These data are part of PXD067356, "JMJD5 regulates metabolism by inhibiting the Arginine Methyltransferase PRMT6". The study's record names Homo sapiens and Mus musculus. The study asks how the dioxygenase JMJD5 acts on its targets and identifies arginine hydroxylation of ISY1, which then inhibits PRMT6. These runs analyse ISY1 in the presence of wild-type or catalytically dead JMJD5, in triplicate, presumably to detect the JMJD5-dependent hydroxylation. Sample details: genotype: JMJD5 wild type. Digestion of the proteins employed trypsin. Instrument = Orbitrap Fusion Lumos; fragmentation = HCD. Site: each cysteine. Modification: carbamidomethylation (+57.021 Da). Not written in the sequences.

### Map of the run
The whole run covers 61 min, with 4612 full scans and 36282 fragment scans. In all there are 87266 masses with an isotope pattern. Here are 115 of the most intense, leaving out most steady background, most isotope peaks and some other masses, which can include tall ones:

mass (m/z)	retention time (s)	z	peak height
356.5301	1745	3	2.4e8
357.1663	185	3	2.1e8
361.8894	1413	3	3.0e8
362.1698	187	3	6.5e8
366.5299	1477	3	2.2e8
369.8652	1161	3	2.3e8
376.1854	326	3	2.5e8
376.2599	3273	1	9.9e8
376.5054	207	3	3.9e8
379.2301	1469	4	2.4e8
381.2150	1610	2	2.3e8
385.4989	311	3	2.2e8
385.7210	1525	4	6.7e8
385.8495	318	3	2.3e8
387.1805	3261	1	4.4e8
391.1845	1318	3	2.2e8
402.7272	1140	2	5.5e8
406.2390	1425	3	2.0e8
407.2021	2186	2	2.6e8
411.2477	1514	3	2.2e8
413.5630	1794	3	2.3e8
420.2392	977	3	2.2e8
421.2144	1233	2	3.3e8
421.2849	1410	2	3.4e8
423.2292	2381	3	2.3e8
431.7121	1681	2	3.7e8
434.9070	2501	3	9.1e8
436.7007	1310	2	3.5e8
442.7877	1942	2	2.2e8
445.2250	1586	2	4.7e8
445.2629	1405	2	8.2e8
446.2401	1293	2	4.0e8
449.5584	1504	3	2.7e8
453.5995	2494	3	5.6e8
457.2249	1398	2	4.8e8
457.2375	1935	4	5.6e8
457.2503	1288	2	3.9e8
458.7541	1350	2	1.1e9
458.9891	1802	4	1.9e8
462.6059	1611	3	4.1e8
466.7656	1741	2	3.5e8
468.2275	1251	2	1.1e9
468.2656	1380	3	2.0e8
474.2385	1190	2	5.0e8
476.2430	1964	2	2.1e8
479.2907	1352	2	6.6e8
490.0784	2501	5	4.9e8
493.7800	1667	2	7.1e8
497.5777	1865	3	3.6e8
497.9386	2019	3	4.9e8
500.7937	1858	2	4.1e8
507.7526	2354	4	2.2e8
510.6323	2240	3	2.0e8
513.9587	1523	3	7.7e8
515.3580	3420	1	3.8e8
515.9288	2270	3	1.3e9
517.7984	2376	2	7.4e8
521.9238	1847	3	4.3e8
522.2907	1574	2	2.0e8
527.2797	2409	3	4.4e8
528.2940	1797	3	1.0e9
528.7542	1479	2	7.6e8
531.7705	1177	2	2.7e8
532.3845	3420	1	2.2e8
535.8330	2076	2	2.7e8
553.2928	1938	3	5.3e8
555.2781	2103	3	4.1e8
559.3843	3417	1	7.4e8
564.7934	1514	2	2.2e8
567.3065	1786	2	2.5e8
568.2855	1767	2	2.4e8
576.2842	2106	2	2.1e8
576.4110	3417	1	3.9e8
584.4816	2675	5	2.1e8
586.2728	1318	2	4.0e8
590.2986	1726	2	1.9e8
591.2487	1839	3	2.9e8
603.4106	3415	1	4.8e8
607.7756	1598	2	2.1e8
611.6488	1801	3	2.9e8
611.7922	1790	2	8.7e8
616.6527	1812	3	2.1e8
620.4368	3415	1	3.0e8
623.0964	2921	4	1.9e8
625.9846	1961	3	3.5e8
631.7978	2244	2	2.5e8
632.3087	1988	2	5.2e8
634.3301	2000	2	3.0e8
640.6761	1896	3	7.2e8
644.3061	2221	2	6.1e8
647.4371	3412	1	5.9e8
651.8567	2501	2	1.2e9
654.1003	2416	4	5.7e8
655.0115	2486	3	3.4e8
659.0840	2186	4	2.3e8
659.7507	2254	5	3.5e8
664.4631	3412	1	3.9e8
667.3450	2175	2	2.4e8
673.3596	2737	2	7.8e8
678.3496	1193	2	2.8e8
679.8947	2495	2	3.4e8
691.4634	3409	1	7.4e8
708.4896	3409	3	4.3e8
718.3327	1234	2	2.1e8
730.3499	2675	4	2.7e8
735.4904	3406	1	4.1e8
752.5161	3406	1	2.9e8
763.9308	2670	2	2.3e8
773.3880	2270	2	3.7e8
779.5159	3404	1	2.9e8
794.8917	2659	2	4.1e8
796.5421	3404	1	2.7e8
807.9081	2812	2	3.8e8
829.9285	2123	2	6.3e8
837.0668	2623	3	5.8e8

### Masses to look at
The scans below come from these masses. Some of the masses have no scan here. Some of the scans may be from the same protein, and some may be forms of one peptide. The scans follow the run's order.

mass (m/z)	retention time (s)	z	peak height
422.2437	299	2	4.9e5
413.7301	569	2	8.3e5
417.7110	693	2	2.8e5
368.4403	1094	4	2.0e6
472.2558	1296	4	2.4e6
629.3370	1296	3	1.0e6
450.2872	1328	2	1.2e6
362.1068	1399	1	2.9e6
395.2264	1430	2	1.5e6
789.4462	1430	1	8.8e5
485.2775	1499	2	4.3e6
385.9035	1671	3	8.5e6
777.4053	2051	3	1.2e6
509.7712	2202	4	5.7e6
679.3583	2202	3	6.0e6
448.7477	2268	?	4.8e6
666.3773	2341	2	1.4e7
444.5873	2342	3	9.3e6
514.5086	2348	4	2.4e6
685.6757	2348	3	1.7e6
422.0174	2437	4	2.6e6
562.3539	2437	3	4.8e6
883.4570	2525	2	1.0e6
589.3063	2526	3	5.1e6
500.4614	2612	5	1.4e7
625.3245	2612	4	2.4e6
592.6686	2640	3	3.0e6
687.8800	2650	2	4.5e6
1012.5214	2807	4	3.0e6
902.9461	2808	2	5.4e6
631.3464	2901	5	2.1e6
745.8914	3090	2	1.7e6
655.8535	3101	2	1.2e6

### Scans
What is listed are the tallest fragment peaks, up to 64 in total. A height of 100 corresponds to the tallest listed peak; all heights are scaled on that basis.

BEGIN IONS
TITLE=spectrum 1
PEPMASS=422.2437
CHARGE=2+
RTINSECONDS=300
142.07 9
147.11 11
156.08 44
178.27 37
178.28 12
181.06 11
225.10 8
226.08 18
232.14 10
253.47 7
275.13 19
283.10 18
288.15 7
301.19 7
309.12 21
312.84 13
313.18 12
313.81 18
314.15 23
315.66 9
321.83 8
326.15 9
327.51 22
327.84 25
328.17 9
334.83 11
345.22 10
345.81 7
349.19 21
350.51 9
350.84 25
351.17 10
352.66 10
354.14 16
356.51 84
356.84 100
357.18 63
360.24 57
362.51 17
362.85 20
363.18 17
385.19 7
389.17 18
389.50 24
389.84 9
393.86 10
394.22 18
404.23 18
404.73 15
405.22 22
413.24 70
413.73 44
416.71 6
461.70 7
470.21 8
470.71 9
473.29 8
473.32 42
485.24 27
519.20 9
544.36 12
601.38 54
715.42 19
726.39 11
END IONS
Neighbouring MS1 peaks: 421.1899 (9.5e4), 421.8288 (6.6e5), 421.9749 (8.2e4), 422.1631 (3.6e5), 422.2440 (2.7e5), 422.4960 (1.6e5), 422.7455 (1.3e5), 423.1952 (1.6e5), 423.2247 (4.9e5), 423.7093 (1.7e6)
Top hit: QNGAIGRK - 0.99
Explained peaks:
- parent-H2O^2, 413.24
- y3, 360.24
- y6, 601.38
- parent-NH3^2, 413.73
- y4, 473.32
- b7^2, 349.19
- y7, 715.42
- b3-NH3, 283.10
- b2-NH3, 226.08
- b4-NH3, 354.14
- y5, 544.36
- y1, 147.11
- b2-H2O, 225.10
- y6^2, 301.19

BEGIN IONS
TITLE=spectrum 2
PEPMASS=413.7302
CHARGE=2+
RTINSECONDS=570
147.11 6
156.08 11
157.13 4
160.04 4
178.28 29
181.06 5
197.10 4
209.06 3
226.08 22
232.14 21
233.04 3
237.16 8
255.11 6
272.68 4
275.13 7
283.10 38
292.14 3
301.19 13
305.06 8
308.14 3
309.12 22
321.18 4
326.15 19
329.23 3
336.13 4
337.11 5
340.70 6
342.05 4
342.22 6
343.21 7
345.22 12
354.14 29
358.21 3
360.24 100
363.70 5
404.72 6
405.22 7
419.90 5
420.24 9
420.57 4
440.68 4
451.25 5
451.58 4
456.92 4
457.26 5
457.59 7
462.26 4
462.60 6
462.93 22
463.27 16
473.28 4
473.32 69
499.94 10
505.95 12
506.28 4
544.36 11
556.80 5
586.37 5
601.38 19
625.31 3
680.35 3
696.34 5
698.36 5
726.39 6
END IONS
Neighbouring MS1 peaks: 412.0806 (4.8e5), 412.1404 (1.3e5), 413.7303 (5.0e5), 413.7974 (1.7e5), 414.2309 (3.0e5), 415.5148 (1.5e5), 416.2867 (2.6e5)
Against scan 1, the neutral mass is about 17.03 Da lighter. Shared peaks include that scan's y1, y3, y4, y5, y6 and y6^2.
Top hit: (-17.03)-QNGAIGRK - 0.99
Explained peaks:
- y3, 360.24
- y4, 473.32
- b3, 283.10
- b4, 354.14
- b2, 226.08
- y6, 601.38
- a4, 326.15
- y6^2, 301.19
- y5, 544.36
- y4^2, 237.16
- parent-NH3^2, 405.22
- y3-NH3, 343.21
- parent-H2O^2, 404.72
- a3, 255.11
- y3-H2O, 342.22
- y1, 147.11
- b4-NH3, 337.11
- b4-H2O, 336.13
- y5^2, 272.68
- b7, 680.35
- b2-NH3, 209.06
- y7^2, 358.21

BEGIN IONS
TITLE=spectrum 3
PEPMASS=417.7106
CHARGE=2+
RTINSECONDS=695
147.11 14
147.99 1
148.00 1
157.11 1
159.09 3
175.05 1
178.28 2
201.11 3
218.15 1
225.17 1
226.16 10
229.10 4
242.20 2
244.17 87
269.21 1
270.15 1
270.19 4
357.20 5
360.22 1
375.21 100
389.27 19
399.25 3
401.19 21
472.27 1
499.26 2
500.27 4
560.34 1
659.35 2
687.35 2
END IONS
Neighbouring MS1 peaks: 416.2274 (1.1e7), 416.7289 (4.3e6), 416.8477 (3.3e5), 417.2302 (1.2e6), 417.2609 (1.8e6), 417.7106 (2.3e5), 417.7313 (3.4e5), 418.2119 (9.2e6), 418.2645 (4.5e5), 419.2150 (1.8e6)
Top hit: NCSIAAAK - 0.90
Explained peaks:
- y1, 147.11
- y6, 560.34
- y4, 360.22
- y2, 218.15

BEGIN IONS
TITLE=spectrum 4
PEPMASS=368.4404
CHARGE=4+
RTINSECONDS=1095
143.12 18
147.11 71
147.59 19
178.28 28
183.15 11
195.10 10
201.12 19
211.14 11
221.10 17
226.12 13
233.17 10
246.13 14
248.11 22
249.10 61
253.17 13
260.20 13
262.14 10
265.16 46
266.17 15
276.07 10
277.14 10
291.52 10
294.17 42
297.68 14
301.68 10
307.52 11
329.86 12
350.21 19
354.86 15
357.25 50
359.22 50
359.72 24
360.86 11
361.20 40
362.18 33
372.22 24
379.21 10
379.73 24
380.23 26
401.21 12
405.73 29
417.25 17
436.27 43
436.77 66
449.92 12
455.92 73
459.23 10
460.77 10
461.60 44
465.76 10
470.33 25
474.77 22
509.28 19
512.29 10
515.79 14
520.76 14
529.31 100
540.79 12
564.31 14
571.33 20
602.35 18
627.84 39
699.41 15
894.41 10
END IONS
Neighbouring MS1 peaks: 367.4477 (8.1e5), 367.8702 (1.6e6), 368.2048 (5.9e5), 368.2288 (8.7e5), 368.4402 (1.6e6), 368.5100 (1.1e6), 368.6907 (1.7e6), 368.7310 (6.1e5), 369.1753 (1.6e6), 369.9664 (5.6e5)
Top hit: RHHTRLFCTDK - 0.90
Explained peaks:
- y1, 147.11
- b2, 294.17
- b7^2, 474.77
- b2^2, 147.59
- a2, 266.17
- y8^2, 520.76
- b2-NH3, 277.14
- b7-H2O^2, 465.76
- y2, 262.14

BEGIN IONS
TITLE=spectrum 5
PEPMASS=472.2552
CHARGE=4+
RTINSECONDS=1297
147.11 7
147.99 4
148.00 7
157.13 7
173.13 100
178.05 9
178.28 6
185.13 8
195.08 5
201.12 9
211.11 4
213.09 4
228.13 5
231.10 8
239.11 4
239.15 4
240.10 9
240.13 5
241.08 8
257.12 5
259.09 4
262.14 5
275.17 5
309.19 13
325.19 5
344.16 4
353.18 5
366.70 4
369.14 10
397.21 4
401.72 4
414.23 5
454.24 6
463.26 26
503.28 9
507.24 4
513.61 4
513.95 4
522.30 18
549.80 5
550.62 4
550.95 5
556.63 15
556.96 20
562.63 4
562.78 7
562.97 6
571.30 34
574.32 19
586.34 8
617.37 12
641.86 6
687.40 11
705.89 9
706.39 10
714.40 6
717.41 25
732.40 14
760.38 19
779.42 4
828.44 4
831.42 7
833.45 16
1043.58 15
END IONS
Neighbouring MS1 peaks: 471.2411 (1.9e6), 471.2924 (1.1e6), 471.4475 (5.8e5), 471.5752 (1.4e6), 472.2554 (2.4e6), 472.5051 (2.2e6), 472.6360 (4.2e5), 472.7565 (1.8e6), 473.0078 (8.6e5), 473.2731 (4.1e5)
Top hit: SIEEQQKPLTDSQRVK - 0.99
Explained peaks:
- a2, 173.13
- y9^2, 522.30
- y7, 833.45
- y9, 1043.58
- y6, 732.40
- y5^2, 309.19
- y5, 617.37
- y12-NH3^2 isotope, 706.39
- b2, 201.12
- y12-NH3^2, 705.89
- y10^2, 586.34
- y1, 147.11
- y11-NH3^2, 641.86
- y12^2, 714.40
- y14^3 isotope, 562.97
- y6^2, 366.70
- y14^3, 562.63

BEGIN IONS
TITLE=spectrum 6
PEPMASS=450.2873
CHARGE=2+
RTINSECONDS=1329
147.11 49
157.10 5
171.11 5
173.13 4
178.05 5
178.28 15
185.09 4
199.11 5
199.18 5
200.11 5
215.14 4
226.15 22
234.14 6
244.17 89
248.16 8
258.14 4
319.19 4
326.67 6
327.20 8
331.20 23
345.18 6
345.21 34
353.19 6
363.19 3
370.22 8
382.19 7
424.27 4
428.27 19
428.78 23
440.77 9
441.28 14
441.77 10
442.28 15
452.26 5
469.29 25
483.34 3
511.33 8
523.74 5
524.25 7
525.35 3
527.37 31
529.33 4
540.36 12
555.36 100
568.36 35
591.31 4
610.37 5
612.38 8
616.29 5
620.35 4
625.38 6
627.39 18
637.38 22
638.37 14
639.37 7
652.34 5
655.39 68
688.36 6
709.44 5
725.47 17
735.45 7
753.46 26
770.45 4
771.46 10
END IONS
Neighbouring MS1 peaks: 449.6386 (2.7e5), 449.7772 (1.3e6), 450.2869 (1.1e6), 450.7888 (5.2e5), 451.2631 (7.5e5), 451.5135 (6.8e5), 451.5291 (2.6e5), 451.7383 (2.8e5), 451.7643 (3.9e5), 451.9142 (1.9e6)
Top hit: RLATLPTK - 0.90
Explained peaks:
- b5, 555.36
- y1, 147.11
- y3, 345.21
- a5, 527.37
- b7, 753.46
- a7, 725.47
- b4, 442.28
- parent-H2O^2, 441.28
- parent-NH3^2, 441.77
- y3-H2O, 327.20
- y2, 248.16
- b7-H2O, 735.45
- b4-H2O, 424.27

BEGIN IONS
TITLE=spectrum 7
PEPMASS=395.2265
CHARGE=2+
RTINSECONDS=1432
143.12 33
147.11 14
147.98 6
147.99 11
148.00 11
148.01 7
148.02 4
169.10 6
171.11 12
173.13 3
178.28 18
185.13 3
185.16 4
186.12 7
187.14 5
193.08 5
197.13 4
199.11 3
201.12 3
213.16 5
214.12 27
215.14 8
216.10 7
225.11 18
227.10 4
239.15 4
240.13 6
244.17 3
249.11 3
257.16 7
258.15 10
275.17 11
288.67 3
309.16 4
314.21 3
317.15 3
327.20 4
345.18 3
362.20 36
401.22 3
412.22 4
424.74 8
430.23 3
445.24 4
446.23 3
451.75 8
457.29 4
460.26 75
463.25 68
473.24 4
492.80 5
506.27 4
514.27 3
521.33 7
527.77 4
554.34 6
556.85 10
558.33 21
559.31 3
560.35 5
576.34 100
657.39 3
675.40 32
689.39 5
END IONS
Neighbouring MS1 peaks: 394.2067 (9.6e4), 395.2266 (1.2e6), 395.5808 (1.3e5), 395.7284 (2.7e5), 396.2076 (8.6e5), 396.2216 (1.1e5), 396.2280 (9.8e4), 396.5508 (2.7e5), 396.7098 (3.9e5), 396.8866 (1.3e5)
Top hit: NVLTNTK - 0.99
Explained peaks:
- y5, 576.34
- y4, 463.25
- y3, 362.20
- y6, 675.40
- b2, 214.12
- y5-H2O, 558.33
- y1, 147.11
- internal LT, 215.14
- internal TN, 216.10
- a2, 186.12
- internal VL, 213.16
- internal LT-CO, 187.14
- y4-H2O, 445.24
- internal VL-CO, 185.16
- b3, 327.20
- internal LT-H2O, 197.13
- internal TNT, 317.15
- y5-NH3, 559.31
- internal VLT, 314.21
- y3-NH3, 345.18
- y6-H2O, 657.39
- y4-NH3, 446.23
- internal LTNT, 430.23
- y5^2, 288.67

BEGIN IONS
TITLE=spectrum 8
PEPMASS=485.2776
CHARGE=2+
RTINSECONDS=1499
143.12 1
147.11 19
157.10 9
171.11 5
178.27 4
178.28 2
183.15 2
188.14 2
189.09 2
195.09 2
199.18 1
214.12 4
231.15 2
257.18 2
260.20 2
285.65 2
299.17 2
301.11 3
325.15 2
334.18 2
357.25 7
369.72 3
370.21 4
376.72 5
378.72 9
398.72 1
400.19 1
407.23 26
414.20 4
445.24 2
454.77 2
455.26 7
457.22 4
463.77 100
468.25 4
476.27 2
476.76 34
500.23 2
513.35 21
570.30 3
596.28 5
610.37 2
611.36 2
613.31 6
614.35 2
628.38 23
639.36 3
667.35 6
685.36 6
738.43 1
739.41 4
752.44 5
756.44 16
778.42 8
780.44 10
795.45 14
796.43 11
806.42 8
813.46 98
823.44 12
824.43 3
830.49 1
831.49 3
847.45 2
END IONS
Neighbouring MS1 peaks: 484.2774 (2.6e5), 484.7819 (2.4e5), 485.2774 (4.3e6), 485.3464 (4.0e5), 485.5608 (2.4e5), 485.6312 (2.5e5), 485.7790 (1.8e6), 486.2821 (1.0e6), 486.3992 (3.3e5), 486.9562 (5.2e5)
Top hit: no peptide assigned

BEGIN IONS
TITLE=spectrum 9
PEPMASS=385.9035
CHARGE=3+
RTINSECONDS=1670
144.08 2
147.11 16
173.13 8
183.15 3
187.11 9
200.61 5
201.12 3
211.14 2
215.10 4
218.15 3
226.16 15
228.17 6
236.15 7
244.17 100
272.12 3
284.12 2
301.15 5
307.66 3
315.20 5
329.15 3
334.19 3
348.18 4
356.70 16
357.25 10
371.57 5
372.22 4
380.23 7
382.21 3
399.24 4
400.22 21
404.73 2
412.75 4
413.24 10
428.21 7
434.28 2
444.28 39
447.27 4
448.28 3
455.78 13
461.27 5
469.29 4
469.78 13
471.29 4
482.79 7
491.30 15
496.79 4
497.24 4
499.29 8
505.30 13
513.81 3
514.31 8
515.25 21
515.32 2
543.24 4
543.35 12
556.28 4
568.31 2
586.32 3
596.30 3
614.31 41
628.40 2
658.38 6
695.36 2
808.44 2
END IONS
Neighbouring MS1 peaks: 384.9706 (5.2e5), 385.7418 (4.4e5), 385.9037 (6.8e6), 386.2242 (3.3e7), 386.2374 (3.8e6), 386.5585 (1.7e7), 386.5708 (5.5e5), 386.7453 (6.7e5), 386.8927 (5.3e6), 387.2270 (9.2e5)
Top hit: (+43.01)-RQLDRIIAK - 0.70
Explained peaks:
- b5^2, 356.70
- y1, 147.11
- b8^2, 505.30
- b7^2, 469.78
- b6^2, 413.24
- parent-NH3^3, 380.23
- b7-NH3^2, 461.27
- b4, 556.28
- b5-NH3^2, 348.18
- b8-NH3^2, 496.79
- y2, 218.15
- y2-NH3, 201.12
- b5-NH3, 695.36
- b6-NH3, 808.44
- b6-NH3^2, 404.73

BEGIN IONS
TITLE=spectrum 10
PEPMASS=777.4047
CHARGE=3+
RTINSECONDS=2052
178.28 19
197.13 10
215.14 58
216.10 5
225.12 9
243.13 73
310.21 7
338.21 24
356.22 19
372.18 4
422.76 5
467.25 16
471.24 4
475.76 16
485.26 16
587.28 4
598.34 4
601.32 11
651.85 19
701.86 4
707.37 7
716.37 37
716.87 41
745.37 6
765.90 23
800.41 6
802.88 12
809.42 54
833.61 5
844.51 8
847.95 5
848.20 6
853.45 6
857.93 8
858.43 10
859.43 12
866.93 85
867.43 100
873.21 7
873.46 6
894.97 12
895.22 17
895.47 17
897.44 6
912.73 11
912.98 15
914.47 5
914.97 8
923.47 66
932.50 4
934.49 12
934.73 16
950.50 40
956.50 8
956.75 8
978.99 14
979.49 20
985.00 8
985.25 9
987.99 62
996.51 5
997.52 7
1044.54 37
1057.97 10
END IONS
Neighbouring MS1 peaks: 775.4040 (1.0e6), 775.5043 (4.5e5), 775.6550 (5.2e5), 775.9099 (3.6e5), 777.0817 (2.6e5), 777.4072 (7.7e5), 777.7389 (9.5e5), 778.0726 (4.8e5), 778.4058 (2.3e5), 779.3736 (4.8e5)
Top hit: ELLELDSVETGGQDSVRQARK - 0.99
Explained peaks:
- y16^2 isotope, 867.43
- y16^2, 866.93
- b2, 243.13
- y17^2, 923.47
- y18^2, 987.99
- a2, 215.14
- y15^2, 809.42
- y13^2 isotope, 716.87
- y19^2, 1044.54
- y13^2, 716.37
- b3-H2O, 338.21
- y14^2, 765.90
- y18-NH3^2, 979.49
- b3, 356.22
- y12^2, 651.85
- b4, 485.26
- b4-H2O, 467.25
- b18^2, 978.99
- y11^2, 601.32
- y16-NH3^2, 858.43
- b2-H2O, 225.12
- y7, 844.51
- y17-H2O^2 isotope, 914.97
- y16-H2O^2, 857.93
- y13-H2O^2, 707.37
- b7, 800.41
- y7^2, 422.76
- y17-H2O^2, 914.47
- internal TGG, 216.10
- b5, 598.34
- internal LELD, 471.24

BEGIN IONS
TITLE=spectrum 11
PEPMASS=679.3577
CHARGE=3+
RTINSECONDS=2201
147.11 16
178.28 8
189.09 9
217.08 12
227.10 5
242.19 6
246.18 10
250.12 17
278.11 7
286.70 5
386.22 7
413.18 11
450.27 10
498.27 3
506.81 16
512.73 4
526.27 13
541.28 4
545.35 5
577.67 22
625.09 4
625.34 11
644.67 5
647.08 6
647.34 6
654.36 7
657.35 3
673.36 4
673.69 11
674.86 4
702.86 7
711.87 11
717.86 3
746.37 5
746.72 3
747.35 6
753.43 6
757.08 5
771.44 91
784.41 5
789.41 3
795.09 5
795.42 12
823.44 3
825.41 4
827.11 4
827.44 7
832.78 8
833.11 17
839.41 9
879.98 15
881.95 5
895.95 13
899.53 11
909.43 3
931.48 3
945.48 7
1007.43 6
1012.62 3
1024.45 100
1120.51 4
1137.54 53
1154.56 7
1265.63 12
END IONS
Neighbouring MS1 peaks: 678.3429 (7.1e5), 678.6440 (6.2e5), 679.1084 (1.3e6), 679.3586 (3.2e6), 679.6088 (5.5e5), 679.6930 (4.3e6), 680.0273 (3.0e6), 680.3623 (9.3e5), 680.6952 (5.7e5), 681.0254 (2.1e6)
Top hit: NYIRTCTDIKPEWLVK - 0.99
Explained peaks:
- b8, 1024.45
- y6, 771.44
- b9, 1137.54
- a2, 250.12
- y8^2, 506.81
- y1, 147.11
- y14^2, 879.98
- internal PEWL, 526.27
- b14^2, 895.95
- internal TD, 217.08
- b10, 1265.63
- internal PEWLV, 625.34
- internal PEW, 413.18
- parent-NH3^3, 673.69
- y7, 899.53
- y2, 246.18
- y7^2, 450.27
- b13^2, 839.41
- internal TD-CO, 189.09
- b15^2, 945.48
- y6^2, 386.22
- b2, 278.11
- internal IK, 242.19
- y6-H2O, 753.43
- b8-NH3, 1007.43
- y4, 545.35
- b12^2, 746.37
- internal PE, 227.10
- b8^2, 512.73
- internal KPEW, 541.28
- b9-NH3, 1120.51
- parent-H2O^3, 673.36
- b7, 909.43
- y13^2, 823.44
- y8, 1012.62

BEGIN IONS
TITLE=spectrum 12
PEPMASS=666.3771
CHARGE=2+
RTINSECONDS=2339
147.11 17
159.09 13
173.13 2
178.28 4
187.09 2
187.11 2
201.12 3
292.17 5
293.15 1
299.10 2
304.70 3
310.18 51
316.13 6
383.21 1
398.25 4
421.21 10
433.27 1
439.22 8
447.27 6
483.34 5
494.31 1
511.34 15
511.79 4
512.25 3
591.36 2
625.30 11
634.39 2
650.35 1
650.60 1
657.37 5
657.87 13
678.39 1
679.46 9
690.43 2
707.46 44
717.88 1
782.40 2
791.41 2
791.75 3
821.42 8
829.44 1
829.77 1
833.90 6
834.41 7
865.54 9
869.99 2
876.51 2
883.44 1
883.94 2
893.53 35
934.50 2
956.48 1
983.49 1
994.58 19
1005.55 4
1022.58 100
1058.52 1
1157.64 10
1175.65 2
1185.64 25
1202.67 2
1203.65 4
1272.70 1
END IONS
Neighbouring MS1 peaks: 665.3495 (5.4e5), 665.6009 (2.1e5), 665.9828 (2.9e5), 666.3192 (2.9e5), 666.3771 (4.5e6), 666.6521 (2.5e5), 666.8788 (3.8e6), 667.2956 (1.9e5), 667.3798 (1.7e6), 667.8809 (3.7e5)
Top hit: RLQLPVWEYK - 0.99
Explained peaks:
- b8, 1022.58
- y2, 310.18
- b6, 707.46
- b7, 893.53
- b9, 1185.64
- a8, 994.58
- y1, 147.11
- b4, 511.34
- parent-NH3^2, 657.87
- W immonium, 159.09
- y4, 625.30
- y3-H2O, 421.21
- y9-H2O, 1157.64
- a6, 679.46
- a7, 865.54
- y6, 821.42
- y3, 439.22
- internal WE, 316.13
- b7^2, 447.27
- y2-H2O, 292.17
- parent-H2O^2, 657.37
- a4, 483.34
- b3, 398.25
- b8-NH3, 1005.55
- b8^2, 511.79
- internal PVWE, 512.25
- b5^2, 304.70
- b6-NH3, 690.43
- b5-NH3, 591.36
- y9, 1175.65
- y7, 934.50
- b7-NH3, 876.51
- y2-NH3, 293.15
- internal PVW, 383.21
- b4-NH3, 494.31

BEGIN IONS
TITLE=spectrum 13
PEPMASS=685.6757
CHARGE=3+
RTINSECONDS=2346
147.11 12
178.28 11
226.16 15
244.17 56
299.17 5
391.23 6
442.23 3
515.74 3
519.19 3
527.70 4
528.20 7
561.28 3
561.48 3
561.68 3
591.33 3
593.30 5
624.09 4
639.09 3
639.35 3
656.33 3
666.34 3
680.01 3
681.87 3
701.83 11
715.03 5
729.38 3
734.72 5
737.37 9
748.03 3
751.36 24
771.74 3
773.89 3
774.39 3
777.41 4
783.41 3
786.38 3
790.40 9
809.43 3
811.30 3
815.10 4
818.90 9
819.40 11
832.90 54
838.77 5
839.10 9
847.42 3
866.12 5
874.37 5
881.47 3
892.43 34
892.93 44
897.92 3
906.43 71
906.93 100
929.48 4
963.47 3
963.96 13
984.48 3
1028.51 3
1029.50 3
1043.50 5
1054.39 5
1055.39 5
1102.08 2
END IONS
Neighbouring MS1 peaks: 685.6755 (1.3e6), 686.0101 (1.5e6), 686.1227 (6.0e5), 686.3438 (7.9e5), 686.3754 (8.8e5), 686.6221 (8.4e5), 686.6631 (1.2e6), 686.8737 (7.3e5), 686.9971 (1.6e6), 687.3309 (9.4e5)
Top hit: ASWEERDRMIQVYFPK - 0.90
Explained peaks:
- b14^2 isotope, 906.93
- b14^2, 906.43
- y2, 244.17
- b13^2, 832.90
- b12^2, 751.36
- y2-H2O, 226.16
- y1, 147.11
- b11^2, 701.83
- y3, 391.23
- b7, 874.37
- y9^2, 591.33
- b8^2, 515.74
- y13-NH3^2, 847.42
- b14-NH3^2, 897.92

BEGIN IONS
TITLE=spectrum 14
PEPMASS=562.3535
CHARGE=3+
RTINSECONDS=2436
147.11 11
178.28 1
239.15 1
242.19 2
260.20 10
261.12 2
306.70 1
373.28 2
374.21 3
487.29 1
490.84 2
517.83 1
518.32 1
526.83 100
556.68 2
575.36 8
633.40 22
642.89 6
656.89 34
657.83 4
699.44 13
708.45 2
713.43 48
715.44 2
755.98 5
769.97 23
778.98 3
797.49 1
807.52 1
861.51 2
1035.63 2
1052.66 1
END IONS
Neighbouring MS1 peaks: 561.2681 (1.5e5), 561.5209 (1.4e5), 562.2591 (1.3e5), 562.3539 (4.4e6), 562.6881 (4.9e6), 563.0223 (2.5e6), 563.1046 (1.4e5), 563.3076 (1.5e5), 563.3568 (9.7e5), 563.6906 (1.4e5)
Top hit: VRVTRLVLDPYLLK - 0.99
Explained peaks:
- b9^2, 526.83
- b12^2, 713.43
- b11^2, 656.89
- b13^2, 769.97
- y5, 633.40
- y1, 147.11
- y2, 260.20
- b10^2, 575.36
- internal PYL, 374.21
- y3, 373.28
- parent-NH3^3, 556.68
- y12^2, 715.44
- b6-NH3, 708.45
- y2-H2O, 242.19
- y7, 861.51
- internal PY, 261.12
- b9-NH3, 1035.63
- b5^2, 306.70
- internal PYLL, 487.29
- b2-NH3, 239.15
- b9-NH3^2, 518.32
- b9, 1052.66
- b7-NH3, 807.52
- b9-H2O^2, 517.83

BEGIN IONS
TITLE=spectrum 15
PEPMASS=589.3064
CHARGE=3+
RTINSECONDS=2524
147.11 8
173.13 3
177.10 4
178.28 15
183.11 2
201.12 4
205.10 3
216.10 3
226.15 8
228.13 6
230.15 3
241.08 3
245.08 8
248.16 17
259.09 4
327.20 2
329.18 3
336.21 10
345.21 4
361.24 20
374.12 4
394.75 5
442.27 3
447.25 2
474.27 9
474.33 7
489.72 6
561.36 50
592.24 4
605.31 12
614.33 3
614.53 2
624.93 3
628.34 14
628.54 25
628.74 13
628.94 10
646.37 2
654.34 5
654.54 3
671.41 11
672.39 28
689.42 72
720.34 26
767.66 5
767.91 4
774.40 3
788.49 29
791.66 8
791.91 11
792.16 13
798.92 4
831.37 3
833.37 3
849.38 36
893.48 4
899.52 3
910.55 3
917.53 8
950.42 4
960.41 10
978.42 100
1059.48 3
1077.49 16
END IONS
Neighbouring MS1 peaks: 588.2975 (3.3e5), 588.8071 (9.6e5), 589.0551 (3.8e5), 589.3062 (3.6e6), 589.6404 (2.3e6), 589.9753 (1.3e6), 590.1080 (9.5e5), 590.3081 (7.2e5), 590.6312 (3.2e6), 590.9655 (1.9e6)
Top hit: KPTFMDEEVQSILTK - 0.99
Explained peaks:
- b8, 978.42
- y6, 689.42
- y5, 561.36
- b7, 849.38
- y7, 788.49
- y6-NH3, 672.39
- b6, 720.34
- y3, 361.24
- y2, 248.16
- b9, 1077.49
- b5, 605.31
- y6-H2O, 671.41
- y6-H2O^2, 336.21
- b8-H2O, 960.41
- b4, 474.27
- y8, 917.53
- b2, 226.15
- y1, 147.11
- internal DE, 245.08
- y4, 474.33
- b8^2, 489.72
- internal VQ, 228.13
- y7^2, 394.75
- internal SI, 201.12
- internal DEE, 374.12
- a8, 950.42
- internal PTFMD, 592.24
- internal EE, 259.09
- y6^2, 345.21
- internal EE-H2O, 241.08
- b9-H2O, 1059.48
- internal QSIL, 442.27
- internal QSI, 329.18
- internal SI-CO, 173.13
- y8-H2O, 899.52
- y2-H2O, 230.15
- b7-H2O, 831.37
- internal QS, 216.10
- internal SI-H2O, 183.11
- b3, 327.20

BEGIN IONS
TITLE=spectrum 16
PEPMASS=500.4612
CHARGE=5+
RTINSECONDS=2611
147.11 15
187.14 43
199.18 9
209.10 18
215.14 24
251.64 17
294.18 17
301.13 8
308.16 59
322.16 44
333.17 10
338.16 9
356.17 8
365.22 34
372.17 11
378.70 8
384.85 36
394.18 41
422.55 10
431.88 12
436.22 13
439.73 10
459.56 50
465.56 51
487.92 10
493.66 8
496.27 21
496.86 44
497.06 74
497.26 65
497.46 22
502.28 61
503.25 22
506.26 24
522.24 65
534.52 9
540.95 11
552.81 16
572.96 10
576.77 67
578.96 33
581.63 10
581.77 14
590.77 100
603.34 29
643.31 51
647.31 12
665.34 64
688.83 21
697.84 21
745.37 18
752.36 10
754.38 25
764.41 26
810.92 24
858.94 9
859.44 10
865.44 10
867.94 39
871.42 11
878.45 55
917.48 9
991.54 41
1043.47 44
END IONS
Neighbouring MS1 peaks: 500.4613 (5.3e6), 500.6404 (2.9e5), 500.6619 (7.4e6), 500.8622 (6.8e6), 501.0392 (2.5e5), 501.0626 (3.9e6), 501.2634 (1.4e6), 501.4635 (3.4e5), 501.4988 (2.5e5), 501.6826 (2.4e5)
Top hit: MRFAHIDGDHLTLLNVYHAFK - 0.99
Explained peaks:
- b10^2, 590.77
- parent-NH3^5, 497.06
- b9^2, 522.24
- parent-NH3^5 isotope, 497.26
- y5, 665.34
- y4, 502.28
- y7, 878.45
- b12^3, 465.56
- b5, 643.31
- parent-H2O^5, 496.86
- b5^2, 322.16
- b9, 1043.47
- internal LT-CO, 187.14
- b10^3, 394.18
- y8, 991.54
- b15^2, 867.94
- y3, 365.22
- b15^3, 578.96
- y10^2, 603.34
- y6, 764.41
- b13^2, 754.38
- b14^2, 810.92
- internal LT, 215.14
- b4, 506.26
- parent-NH3^5 2nd isotope, 497.46
- b13^3, 503.25
- y8^2, 496.27
- b12^2, 697.84
- b12-H2O^2, 688.83
- b13-H2O^2, 745.37
- internal AH, 209.10
- y2, 294.18
- y4^2, 251.64
- y9^2, 552.81
- y1, 147.11
- b10-H2O^2, 581.77
- b7^2, 436.22
- b11^2, 647.31
- b11^3, 431.88
- b7, 871.42
- b14^3, 540.95
- internal YHA, 372.17
- y5^2, 333.17
- b15-NH3^2, 859.44
- y15^3, 581.63
- y7^2, 439.73
- b16^2, 917.48
- b15-H2O^2, 858.94
- internal YH, 301.13
- b6^2, 378.70
- internal FAH, 356.17

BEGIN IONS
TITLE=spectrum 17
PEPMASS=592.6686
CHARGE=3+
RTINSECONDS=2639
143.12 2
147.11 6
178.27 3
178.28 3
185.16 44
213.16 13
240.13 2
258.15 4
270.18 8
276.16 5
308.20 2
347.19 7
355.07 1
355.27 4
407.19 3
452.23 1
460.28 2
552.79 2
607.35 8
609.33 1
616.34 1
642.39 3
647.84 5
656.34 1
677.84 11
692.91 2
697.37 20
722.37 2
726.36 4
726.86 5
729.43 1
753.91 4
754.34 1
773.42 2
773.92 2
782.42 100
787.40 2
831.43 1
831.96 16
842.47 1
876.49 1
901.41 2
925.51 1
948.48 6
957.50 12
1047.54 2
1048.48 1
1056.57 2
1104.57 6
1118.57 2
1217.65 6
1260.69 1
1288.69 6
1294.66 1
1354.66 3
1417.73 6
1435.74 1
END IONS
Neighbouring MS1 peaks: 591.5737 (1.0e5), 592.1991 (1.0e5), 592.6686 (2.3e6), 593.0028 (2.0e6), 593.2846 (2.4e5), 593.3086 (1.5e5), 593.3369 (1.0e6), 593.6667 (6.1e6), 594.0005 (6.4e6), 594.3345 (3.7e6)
Top hit: LVGIVTSRDIDFLAEK - 0.99
Explained peaks:
- y14^2, 782.42
- a2, 185.16
- y12^2, 697.37
- y15^2, 831.96
- b2, 213.16
- y5, 607.35
- b3, 270.18
- y3, 347.19
- y1, 147.11
- y11^2, 647.84
- y2, 276.16
- y13^2, 753.91
- y2-H2O, 258.15
- y4, 460.28
- y14-H2O^2 isotope, 773.92
- y6, 722.37
- y14-H2O^2, 773.42
- y11, 1294.66

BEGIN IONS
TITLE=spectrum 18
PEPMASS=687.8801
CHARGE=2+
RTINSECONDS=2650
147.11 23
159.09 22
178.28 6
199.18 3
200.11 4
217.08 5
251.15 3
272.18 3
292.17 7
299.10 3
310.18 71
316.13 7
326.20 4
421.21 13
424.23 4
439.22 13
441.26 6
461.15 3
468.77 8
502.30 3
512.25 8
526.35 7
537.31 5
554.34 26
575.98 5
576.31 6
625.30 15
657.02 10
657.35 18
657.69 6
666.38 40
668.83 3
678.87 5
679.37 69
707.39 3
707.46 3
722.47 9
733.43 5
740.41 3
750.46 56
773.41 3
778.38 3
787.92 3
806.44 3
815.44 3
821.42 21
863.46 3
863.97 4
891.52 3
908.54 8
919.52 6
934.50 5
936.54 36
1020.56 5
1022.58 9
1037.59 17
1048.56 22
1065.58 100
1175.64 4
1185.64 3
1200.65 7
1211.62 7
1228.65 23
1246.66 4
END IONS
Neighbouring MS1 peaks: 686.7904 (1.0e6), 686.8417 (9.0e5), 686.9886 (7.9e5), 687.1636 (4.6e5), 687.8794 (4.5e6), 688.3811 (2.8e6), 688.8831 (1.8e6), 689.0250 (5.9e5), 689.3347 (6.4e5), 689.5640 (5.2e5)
Against scan 12, this peptide measures about 43.01 Da heavier. Recurring here: scan 12's y1, y2, y3, y4, y6, y7 and y9. Moved by the same mass, divided by the ion's charge: that scan's b3 to 441.26, b4 to 554.34, b5^2 to 326.20, b6 to 750.46, b7 to 936.54.
Top hit: (+43.01)-RLQLPVWEYK - 0.85
Explained peaks:
- b8, 1065.58
- y2, 310.18
- parent-NH3^2, 679.37
- b6, 750.46
- b7, 936.54
- b4, 554.34
- y1, 147.11
- b9, 1228.65
- W immonium, 159.09
- b8-NH3, 1048.56
- y6, 821.42
- a8, 1037.59
- y4, 625.30
- y3-H2O, 421.21
- y3, 439.22
- a6, 722.47
- a7, 908.54
- b7^2, 468.77
- internal PVWE, 512.25
- a4, 526.35
- internal WE, 316.13
- y2-H2O, 292.17
- b9-NH3, 1211.62
- a9, 1200.65
- b7-NH3, 919.52
- b3, 441.26
- parent-H2O^2, 678.87
- y7, 934.50
- b6-NH3, 733.43
- b4-NH3, 537.31
- b5^2, 326.20
- b3-NH3, 424.23
- b1, 200.11
- y9, 1175.64

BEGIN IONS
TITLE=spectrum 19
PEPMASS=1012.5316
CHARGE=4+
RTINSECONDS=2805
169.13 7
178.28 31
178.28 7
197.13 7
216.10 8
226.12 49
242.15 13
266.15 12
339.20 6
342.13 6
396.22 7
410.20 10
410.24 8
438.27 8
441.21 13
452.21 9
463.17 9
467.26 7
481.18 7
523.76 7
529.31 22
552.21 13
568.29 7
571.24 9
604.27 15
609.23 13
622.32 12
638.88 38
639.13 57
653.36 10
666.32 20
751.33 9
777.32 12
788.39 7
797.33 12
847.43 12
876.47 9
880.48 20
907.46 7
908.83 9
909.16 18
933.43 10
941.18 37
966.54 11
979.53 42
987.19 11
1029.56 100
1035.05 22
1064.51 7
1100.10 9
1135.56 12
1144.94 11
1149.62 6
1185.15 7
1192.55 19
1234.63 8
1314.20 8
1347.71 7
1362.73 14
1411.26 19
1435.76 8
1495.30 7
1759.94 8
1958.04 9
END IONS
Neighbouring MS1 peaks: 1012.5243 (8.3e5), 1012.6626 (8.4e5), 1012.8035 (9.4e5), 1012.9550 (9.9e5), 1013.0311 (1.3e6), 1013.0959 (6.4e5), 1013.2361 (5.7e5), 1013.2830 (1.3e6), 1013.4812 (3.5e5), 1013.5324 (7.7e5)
Top hit: (+42.01)-MYSGAGPALAPPAPPPPIQGYAFKPPPRPDFGTSGRTIK - 0.90
Explained peaks:
- y29^3, 1029.56
- internal AGP, 226.12
- y26^3, 941.18
- y26^2, 1411.26
- y25^3 isotope, 909.16
- y25^2, 1362.73
- b5, 552.21
- b6, 609.23
- internal APP, 266.15
- b8, 777.32
- y9, 966.54
- b4-H2O, 463.17
- y24^3, 876.47
- y25^3, 908.83
- y24^2, 1314.20
- y8^2, 410.24
- internal SGA, 216.10
- b4, 481.18
- internal PIQG, 396.22
- y28^2, 1495.30
- internal PIQ, 339.20

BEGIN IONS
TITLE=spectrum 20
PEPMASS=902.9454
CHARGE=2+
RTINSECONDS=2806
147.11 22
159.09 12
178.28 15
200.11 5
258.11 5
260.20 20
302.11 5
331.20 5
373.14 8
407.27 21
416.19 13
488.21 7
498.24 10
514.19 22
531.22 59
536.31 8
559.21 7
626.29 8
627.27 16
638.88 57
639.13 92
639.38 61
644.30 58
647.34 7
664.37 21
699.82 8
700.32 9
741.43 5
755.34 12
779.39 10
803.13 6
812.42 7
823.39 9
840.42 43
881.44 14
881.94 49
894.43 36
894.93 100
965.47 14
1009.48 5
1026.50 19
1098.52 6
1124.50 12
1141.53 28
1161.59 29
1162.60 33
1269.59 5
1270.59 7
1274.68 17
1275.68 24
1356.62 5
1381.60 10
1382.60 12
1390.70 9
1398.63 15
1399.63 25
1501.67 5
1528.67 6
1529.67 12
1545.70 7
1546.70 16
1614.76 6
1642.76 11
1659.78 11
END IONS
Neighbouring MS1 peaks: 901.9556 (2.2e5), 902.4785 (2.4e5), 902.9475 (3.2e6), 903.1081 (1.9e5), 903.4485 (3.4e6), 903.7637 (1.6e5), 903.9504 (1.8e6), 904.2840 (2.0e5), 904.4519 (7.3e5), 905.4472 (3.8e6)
Top hit: (+43.01)-RTDDIPVWDQEFLK - 0.85
Explained peaks:
- b4, 531.22
- b5, 644.30
- b7, 840.42
- parent-NH3^2, 894.43
- y9 isotope, 1162.60
- y9, 1161.59
- b9, 1141.53
- b11 isotope, 1399.63
- y10 isotope, 1275.68
- y1, 147.11
- b4-NH3, 514.19
- y5, 664.37
- y3, 407.27
- y2, 260.20
- b8, 1026.50
- y10, 1274.68
- b5-NH3, 627.27
- b11, 1398.63
- y7, 965.47
- b3, 416.19
- b9-NH3, 1124.50
- W immonium, 159.09
- internal PVWDQE, 755.34
- b11-NH3 isotope, 1382.60
- y6, 779.39
- b11-NH3, 1381.60
- internal PVWD, 498.24
- b11^2 isotope, 700.32
- b7-NH3, 823.39
- b5-H2O, 626.29
- b11^2, 699.82
- internal DQE, 373.14
- y4, 536.31
- internal WDQE, 559.21
- y5-NH3, 647.34
- b12, 1545.70
- b10 isotope, 1270.59
- a7, 812.42
- b12-NH3, 1528.67
- b10, 1269.59
- internal QE, 258.11
- b1, 200.11
- internal WD, 302.11
- b8-NH3, 1009.48

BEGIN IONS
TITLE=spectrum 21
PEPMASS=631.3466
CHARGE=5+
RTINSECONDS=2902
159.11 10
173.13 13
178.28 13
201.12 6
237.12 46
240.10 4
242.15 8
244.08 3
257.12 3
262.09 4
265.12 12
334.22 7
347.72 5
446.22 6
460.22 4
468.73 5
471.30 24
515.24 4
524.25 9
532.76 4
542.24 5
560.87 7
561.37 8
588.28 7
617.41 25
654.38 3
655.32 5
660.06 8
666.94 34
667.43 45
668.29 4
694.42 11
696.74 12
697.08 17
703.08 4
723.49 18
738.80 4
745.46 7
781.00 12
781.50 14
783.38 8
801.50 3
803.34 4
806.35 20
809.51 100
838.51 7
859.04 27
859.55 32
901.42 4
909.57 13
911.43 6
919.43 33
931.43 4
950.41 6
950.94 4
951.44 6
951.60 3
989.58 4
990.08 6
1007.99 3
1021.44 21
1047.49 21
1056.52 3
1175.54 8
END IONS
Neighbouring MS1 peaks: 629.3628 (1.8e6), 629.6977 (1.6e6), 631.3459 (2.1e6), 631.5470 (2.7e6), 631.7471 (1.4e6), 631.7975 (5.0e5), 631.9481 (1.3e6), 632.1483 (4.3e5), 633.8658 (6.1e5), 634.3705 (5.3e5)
Top hit: TYFAHDALQQCTVGDIVLLRALPVPRAK - 0.99
Explained peaks:
- y15^2, 809.51
- a2, 237.12
- y12^2, 666.94
- b8, 919.43
- y16^2 isotope, 859.55
- y16^2, 859.04
- y11^2, 617.41
- y4, 471.30
- b9, 1047.49
- b7, 806.35
- y13^2, 723.49
- y14^2 isotope, 781.50
- y17^2, 909.57
- y14^2, 781.00
- b2, 265.12
- b9^2, 524.25
- internal LQ, 242.15
- b10, 1175.54
- y18^3, 660.06
- y10^2 isotope, 561.37
- y10^2, 560.87
- b10^2, 588.28
- y6^2, 334.22
- y2-NH3, 201.12
- y18^2 isotope, 990.08
- b17-H2O^2, 951.44
- b8^2, 460.22
- internal CT, 262.09
- b11^2, 668.29
- y18^2, 989.58
- b9-H2O^2, 515.24
- b8-H2O, 901.42
- b18-H2O^2, 1007.99
- internal CT-H2O, 244.08
- internal QQ, 257.12

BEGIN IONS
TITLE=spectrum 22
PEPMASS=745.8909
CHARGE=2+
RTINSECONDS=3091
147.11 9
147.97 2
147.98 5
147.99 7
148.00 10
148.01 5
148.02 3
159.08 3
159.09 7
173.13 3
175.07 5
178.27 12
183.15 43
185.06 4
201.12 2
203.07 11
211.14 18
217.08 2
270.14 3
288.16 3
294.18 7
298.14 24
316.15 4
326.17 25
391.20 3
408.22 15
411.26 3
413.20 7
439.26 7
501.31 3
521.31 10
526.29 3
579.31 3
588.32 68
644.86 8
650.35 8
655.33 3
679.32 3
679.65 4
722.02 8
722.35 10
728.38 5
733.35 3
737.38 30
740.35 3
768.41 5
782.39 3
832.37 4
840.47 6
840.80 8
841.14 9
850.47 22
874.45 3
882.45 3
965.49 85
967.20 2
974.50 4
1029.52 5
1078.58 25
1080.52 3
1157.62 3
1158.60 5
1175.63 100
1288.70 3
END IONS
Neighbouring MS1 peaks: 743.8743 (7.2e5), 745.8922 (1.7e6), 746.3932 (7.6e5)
Top hit: DSLPIDLSELNFK - 0.99
Explained peaks:
- y10, 1175.63
- y8, 965.49
- y10^2, 588.32
- internal LP-CO, 183.15
- y6, 737.38
- internal PID, 326.17
- y9, 1078.58
- b3-H2O, 298.14
- y7, 850.47
- internal LP, 211.14
- y3, 408.22
- b2, 203.07
- y4, 521.31
- y1, 147.11
- y11^2, 644.86
- y5, 650.35
- internal LPID, 439.26
- y2, 294.18
- b4, 413.20
- a2, 175.07
- y10-NH3, 1158.60
- b2-H2O, 185.06
- b3, 316.15
- y10-H2O, 1157.62
- y10-H2O^2, 579.31
- internal SLPI, 411.26
- internal PIDLSE, 655.33
- a3, 288.16
- b5, 526.29
- y3-NH3, 391.20
- internal SL-CO, 173.13
- internal SE, 217.08
- internal SL, 201.12

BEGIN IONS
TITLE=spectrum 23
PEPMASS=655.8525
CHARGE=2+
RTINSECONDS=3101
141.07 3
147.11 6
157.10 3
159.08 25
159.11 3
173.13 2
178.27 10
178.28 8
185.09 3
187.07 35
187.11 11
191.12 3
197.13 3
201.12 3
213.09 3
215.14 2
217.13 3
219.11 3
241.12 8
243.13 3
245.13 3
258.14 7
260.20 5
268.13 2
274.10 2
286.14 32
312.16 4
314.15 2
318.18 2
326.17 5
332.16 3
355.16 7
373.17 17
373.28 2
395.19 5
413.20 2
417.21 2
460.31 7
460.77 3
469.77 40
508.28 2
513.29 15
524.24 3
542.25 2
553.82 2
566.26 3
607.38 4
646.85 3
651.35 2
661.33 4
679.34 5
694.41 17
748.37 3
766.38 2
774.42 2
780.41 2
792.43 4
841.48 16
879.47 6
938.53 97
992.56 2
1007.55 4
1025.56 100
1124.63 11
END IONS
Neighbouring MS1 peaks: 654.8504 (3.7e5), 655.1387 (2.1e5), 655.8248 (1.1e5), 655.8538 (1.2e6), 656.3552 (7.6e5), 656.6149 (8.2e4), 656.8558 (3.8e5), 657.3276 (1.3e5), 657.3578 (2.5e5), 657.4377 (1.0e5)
Top hit: DAVSPFSFSLLK - 0.99
Explained peaks:
- y9, 1025.56
- y8, 938.53
- y8^2, 469.77
- b2, 187.07
- b3, 286.14
- a2, 159.08
- y6, 694.41
- b4, 373.17
- y7, 841.48
- y9^2, 513.29
- y10, 1124.63
- internal VS, 187.11
- a3, 258.14
- b4-H2O, 355.16
- y4, 460.31
- y1, 147.11
- y2, 260.20
- internal PFSFSL, 679.34
- y9-H2O, 1007.55
- y5, 607.38
- internal PF-CO, 217.13
- internal SPF, 332.16
- internal PFSFS, 566.26
- internal PF, 245.13
- internal VS-CO, 159.11
- y8-H2O^2, 460.77
- internal SP, 185.09
- internal SL, 201.12
- parent-H2O^2, 646.85
- internal SP-CO, 157.10
- y3, 373.28
- internal SL-CO, 173.13
- b3-H2O, 268.13
- y10-H2O^2, 553.82
- internal SPF-H2O, 314.15

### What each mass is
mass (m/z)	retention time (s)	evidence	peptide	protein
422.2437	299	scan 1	QNGAIGRK	DHX15
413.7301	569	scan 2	(-17.03)-QNGAIGRK	DHX15
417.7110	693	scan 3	NCSIAAAK	ANKRD52
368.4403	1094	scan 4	RHHTRLFCTDK	AGO2
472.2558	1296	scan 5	SIEEQQKPLTDSQRVK	AGO2
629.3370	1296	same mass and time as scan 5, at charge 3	SIEEQQKPLTDSQRVK	AGO2
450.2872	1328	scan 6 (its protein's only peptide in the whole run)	RLATLPTK	PI4KB (rests on one peptide)
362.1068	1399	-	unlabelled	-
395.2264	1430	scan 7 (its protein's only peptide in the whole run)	NVLTNTK	Plin4 (rests on one peptide)
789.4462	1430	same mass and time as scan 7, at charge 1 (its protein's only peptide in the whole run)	NVLTNTK	Plin4 (rests on one peptide)
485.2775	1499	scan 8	unlabelled	-
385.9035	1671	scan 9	(+43.01)-RQLDRIIAK (uncertain)	DHX15, if the peptide is right
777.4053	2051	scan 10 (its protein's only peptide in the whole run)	ELLELDSVETGGQDSVRQARK	BAG4 (rests on one peptide)
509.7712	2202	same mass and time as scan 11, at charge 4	NYIRTCTDIKPEWLVK	DHX15
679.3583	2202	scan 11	NYIRTCTDIKPEWLVK	DHX15
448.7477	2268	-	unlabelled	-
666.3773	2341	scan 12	RLQLPVWEYK	DHX15
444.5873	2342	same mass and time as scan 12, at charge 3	RLQLPVWEYK	DHX15
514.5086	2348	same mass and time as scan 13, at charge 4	ASWEERDRMIQVYFPK	MRPS22
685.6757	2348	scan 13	ASWEERDRMIQVYFPK	MRPS22
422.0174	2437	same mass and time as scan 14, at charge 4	VRVTRLVLDPYLLK	MRPS17
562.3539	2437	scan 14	VRVTRLVLDPYLLK	MRPS17
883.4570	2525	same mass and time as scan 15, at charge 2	KPTFMDEEVQSILTK	MRPS22
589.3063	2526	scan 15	KPTFMDEEVQSILTK	MRPS22
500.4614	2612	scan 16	MRFAHIDGDHLTLLNVYHAFK	DHX15
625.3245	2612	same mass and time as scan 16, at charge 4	MRFAHIDGDHLTLLNVYHAFK	DHX15
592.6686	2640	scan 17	LVGIVTSRDIDFLAEK	IMPDH1
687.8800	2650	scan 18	(+43.01)-RLQLPVWEYK	DHX15
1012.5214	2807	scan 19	(+42.01)-MYSGAGPALAPPAPPPPIQGYAFKPPPRPDFGTSGRTIK	AGO2
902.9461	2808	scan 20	(+43.01)-RTDDIPVWDQEFLK	SKP1
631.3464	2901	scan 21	TYFAHDALQQCTVGDIVLLRALPVPRAK	MRPS17
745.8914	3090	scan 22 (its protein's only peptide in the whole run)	DSLPIDLSELNFK	TOGARAM1 (rests on one peptide)
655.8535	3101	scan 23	DAVSPFSFSLLK	ANKRD52

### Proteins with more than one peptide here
- Scans 1, 2, 11, 12, 16 and 18: 4 peptides of ATP-dependent RNA helicase DHX15 (DHX15, O43143). These scans cover residues 134-143, 409-416, 615-635 and 745-760 of its 795 residues. Scan 9 may belong here too.
- Scans 3 and 23: 2 peptides of Serine/threonine-protein phosphatase 6 regulatory ankyrin repeat subunit C (ANKRD52, Q8NB46). These scans cover residues 1025-1044 of its 1076 residues.
- Scans 4, 5 and 19: 3 peptides of Protein argonaute-2 (AGO2, Q9UKV8). These scans cover residues 1-39, 242-257 and 710-720 of its 859 residues.
- Scans 13 and 15: 2 peptides of Small ribosomal subunit protein mS22 (MRPS22, P82650). These scans cover residues 67-81 and 184-199 of its 360 residues.
- Scans 14 and 21: 2 peptides of Small ribosomal subunit protein uS17m (MRPS17, Q9Y2R5). These scans cover residues 28-41 and 48-75 of its 130 residues.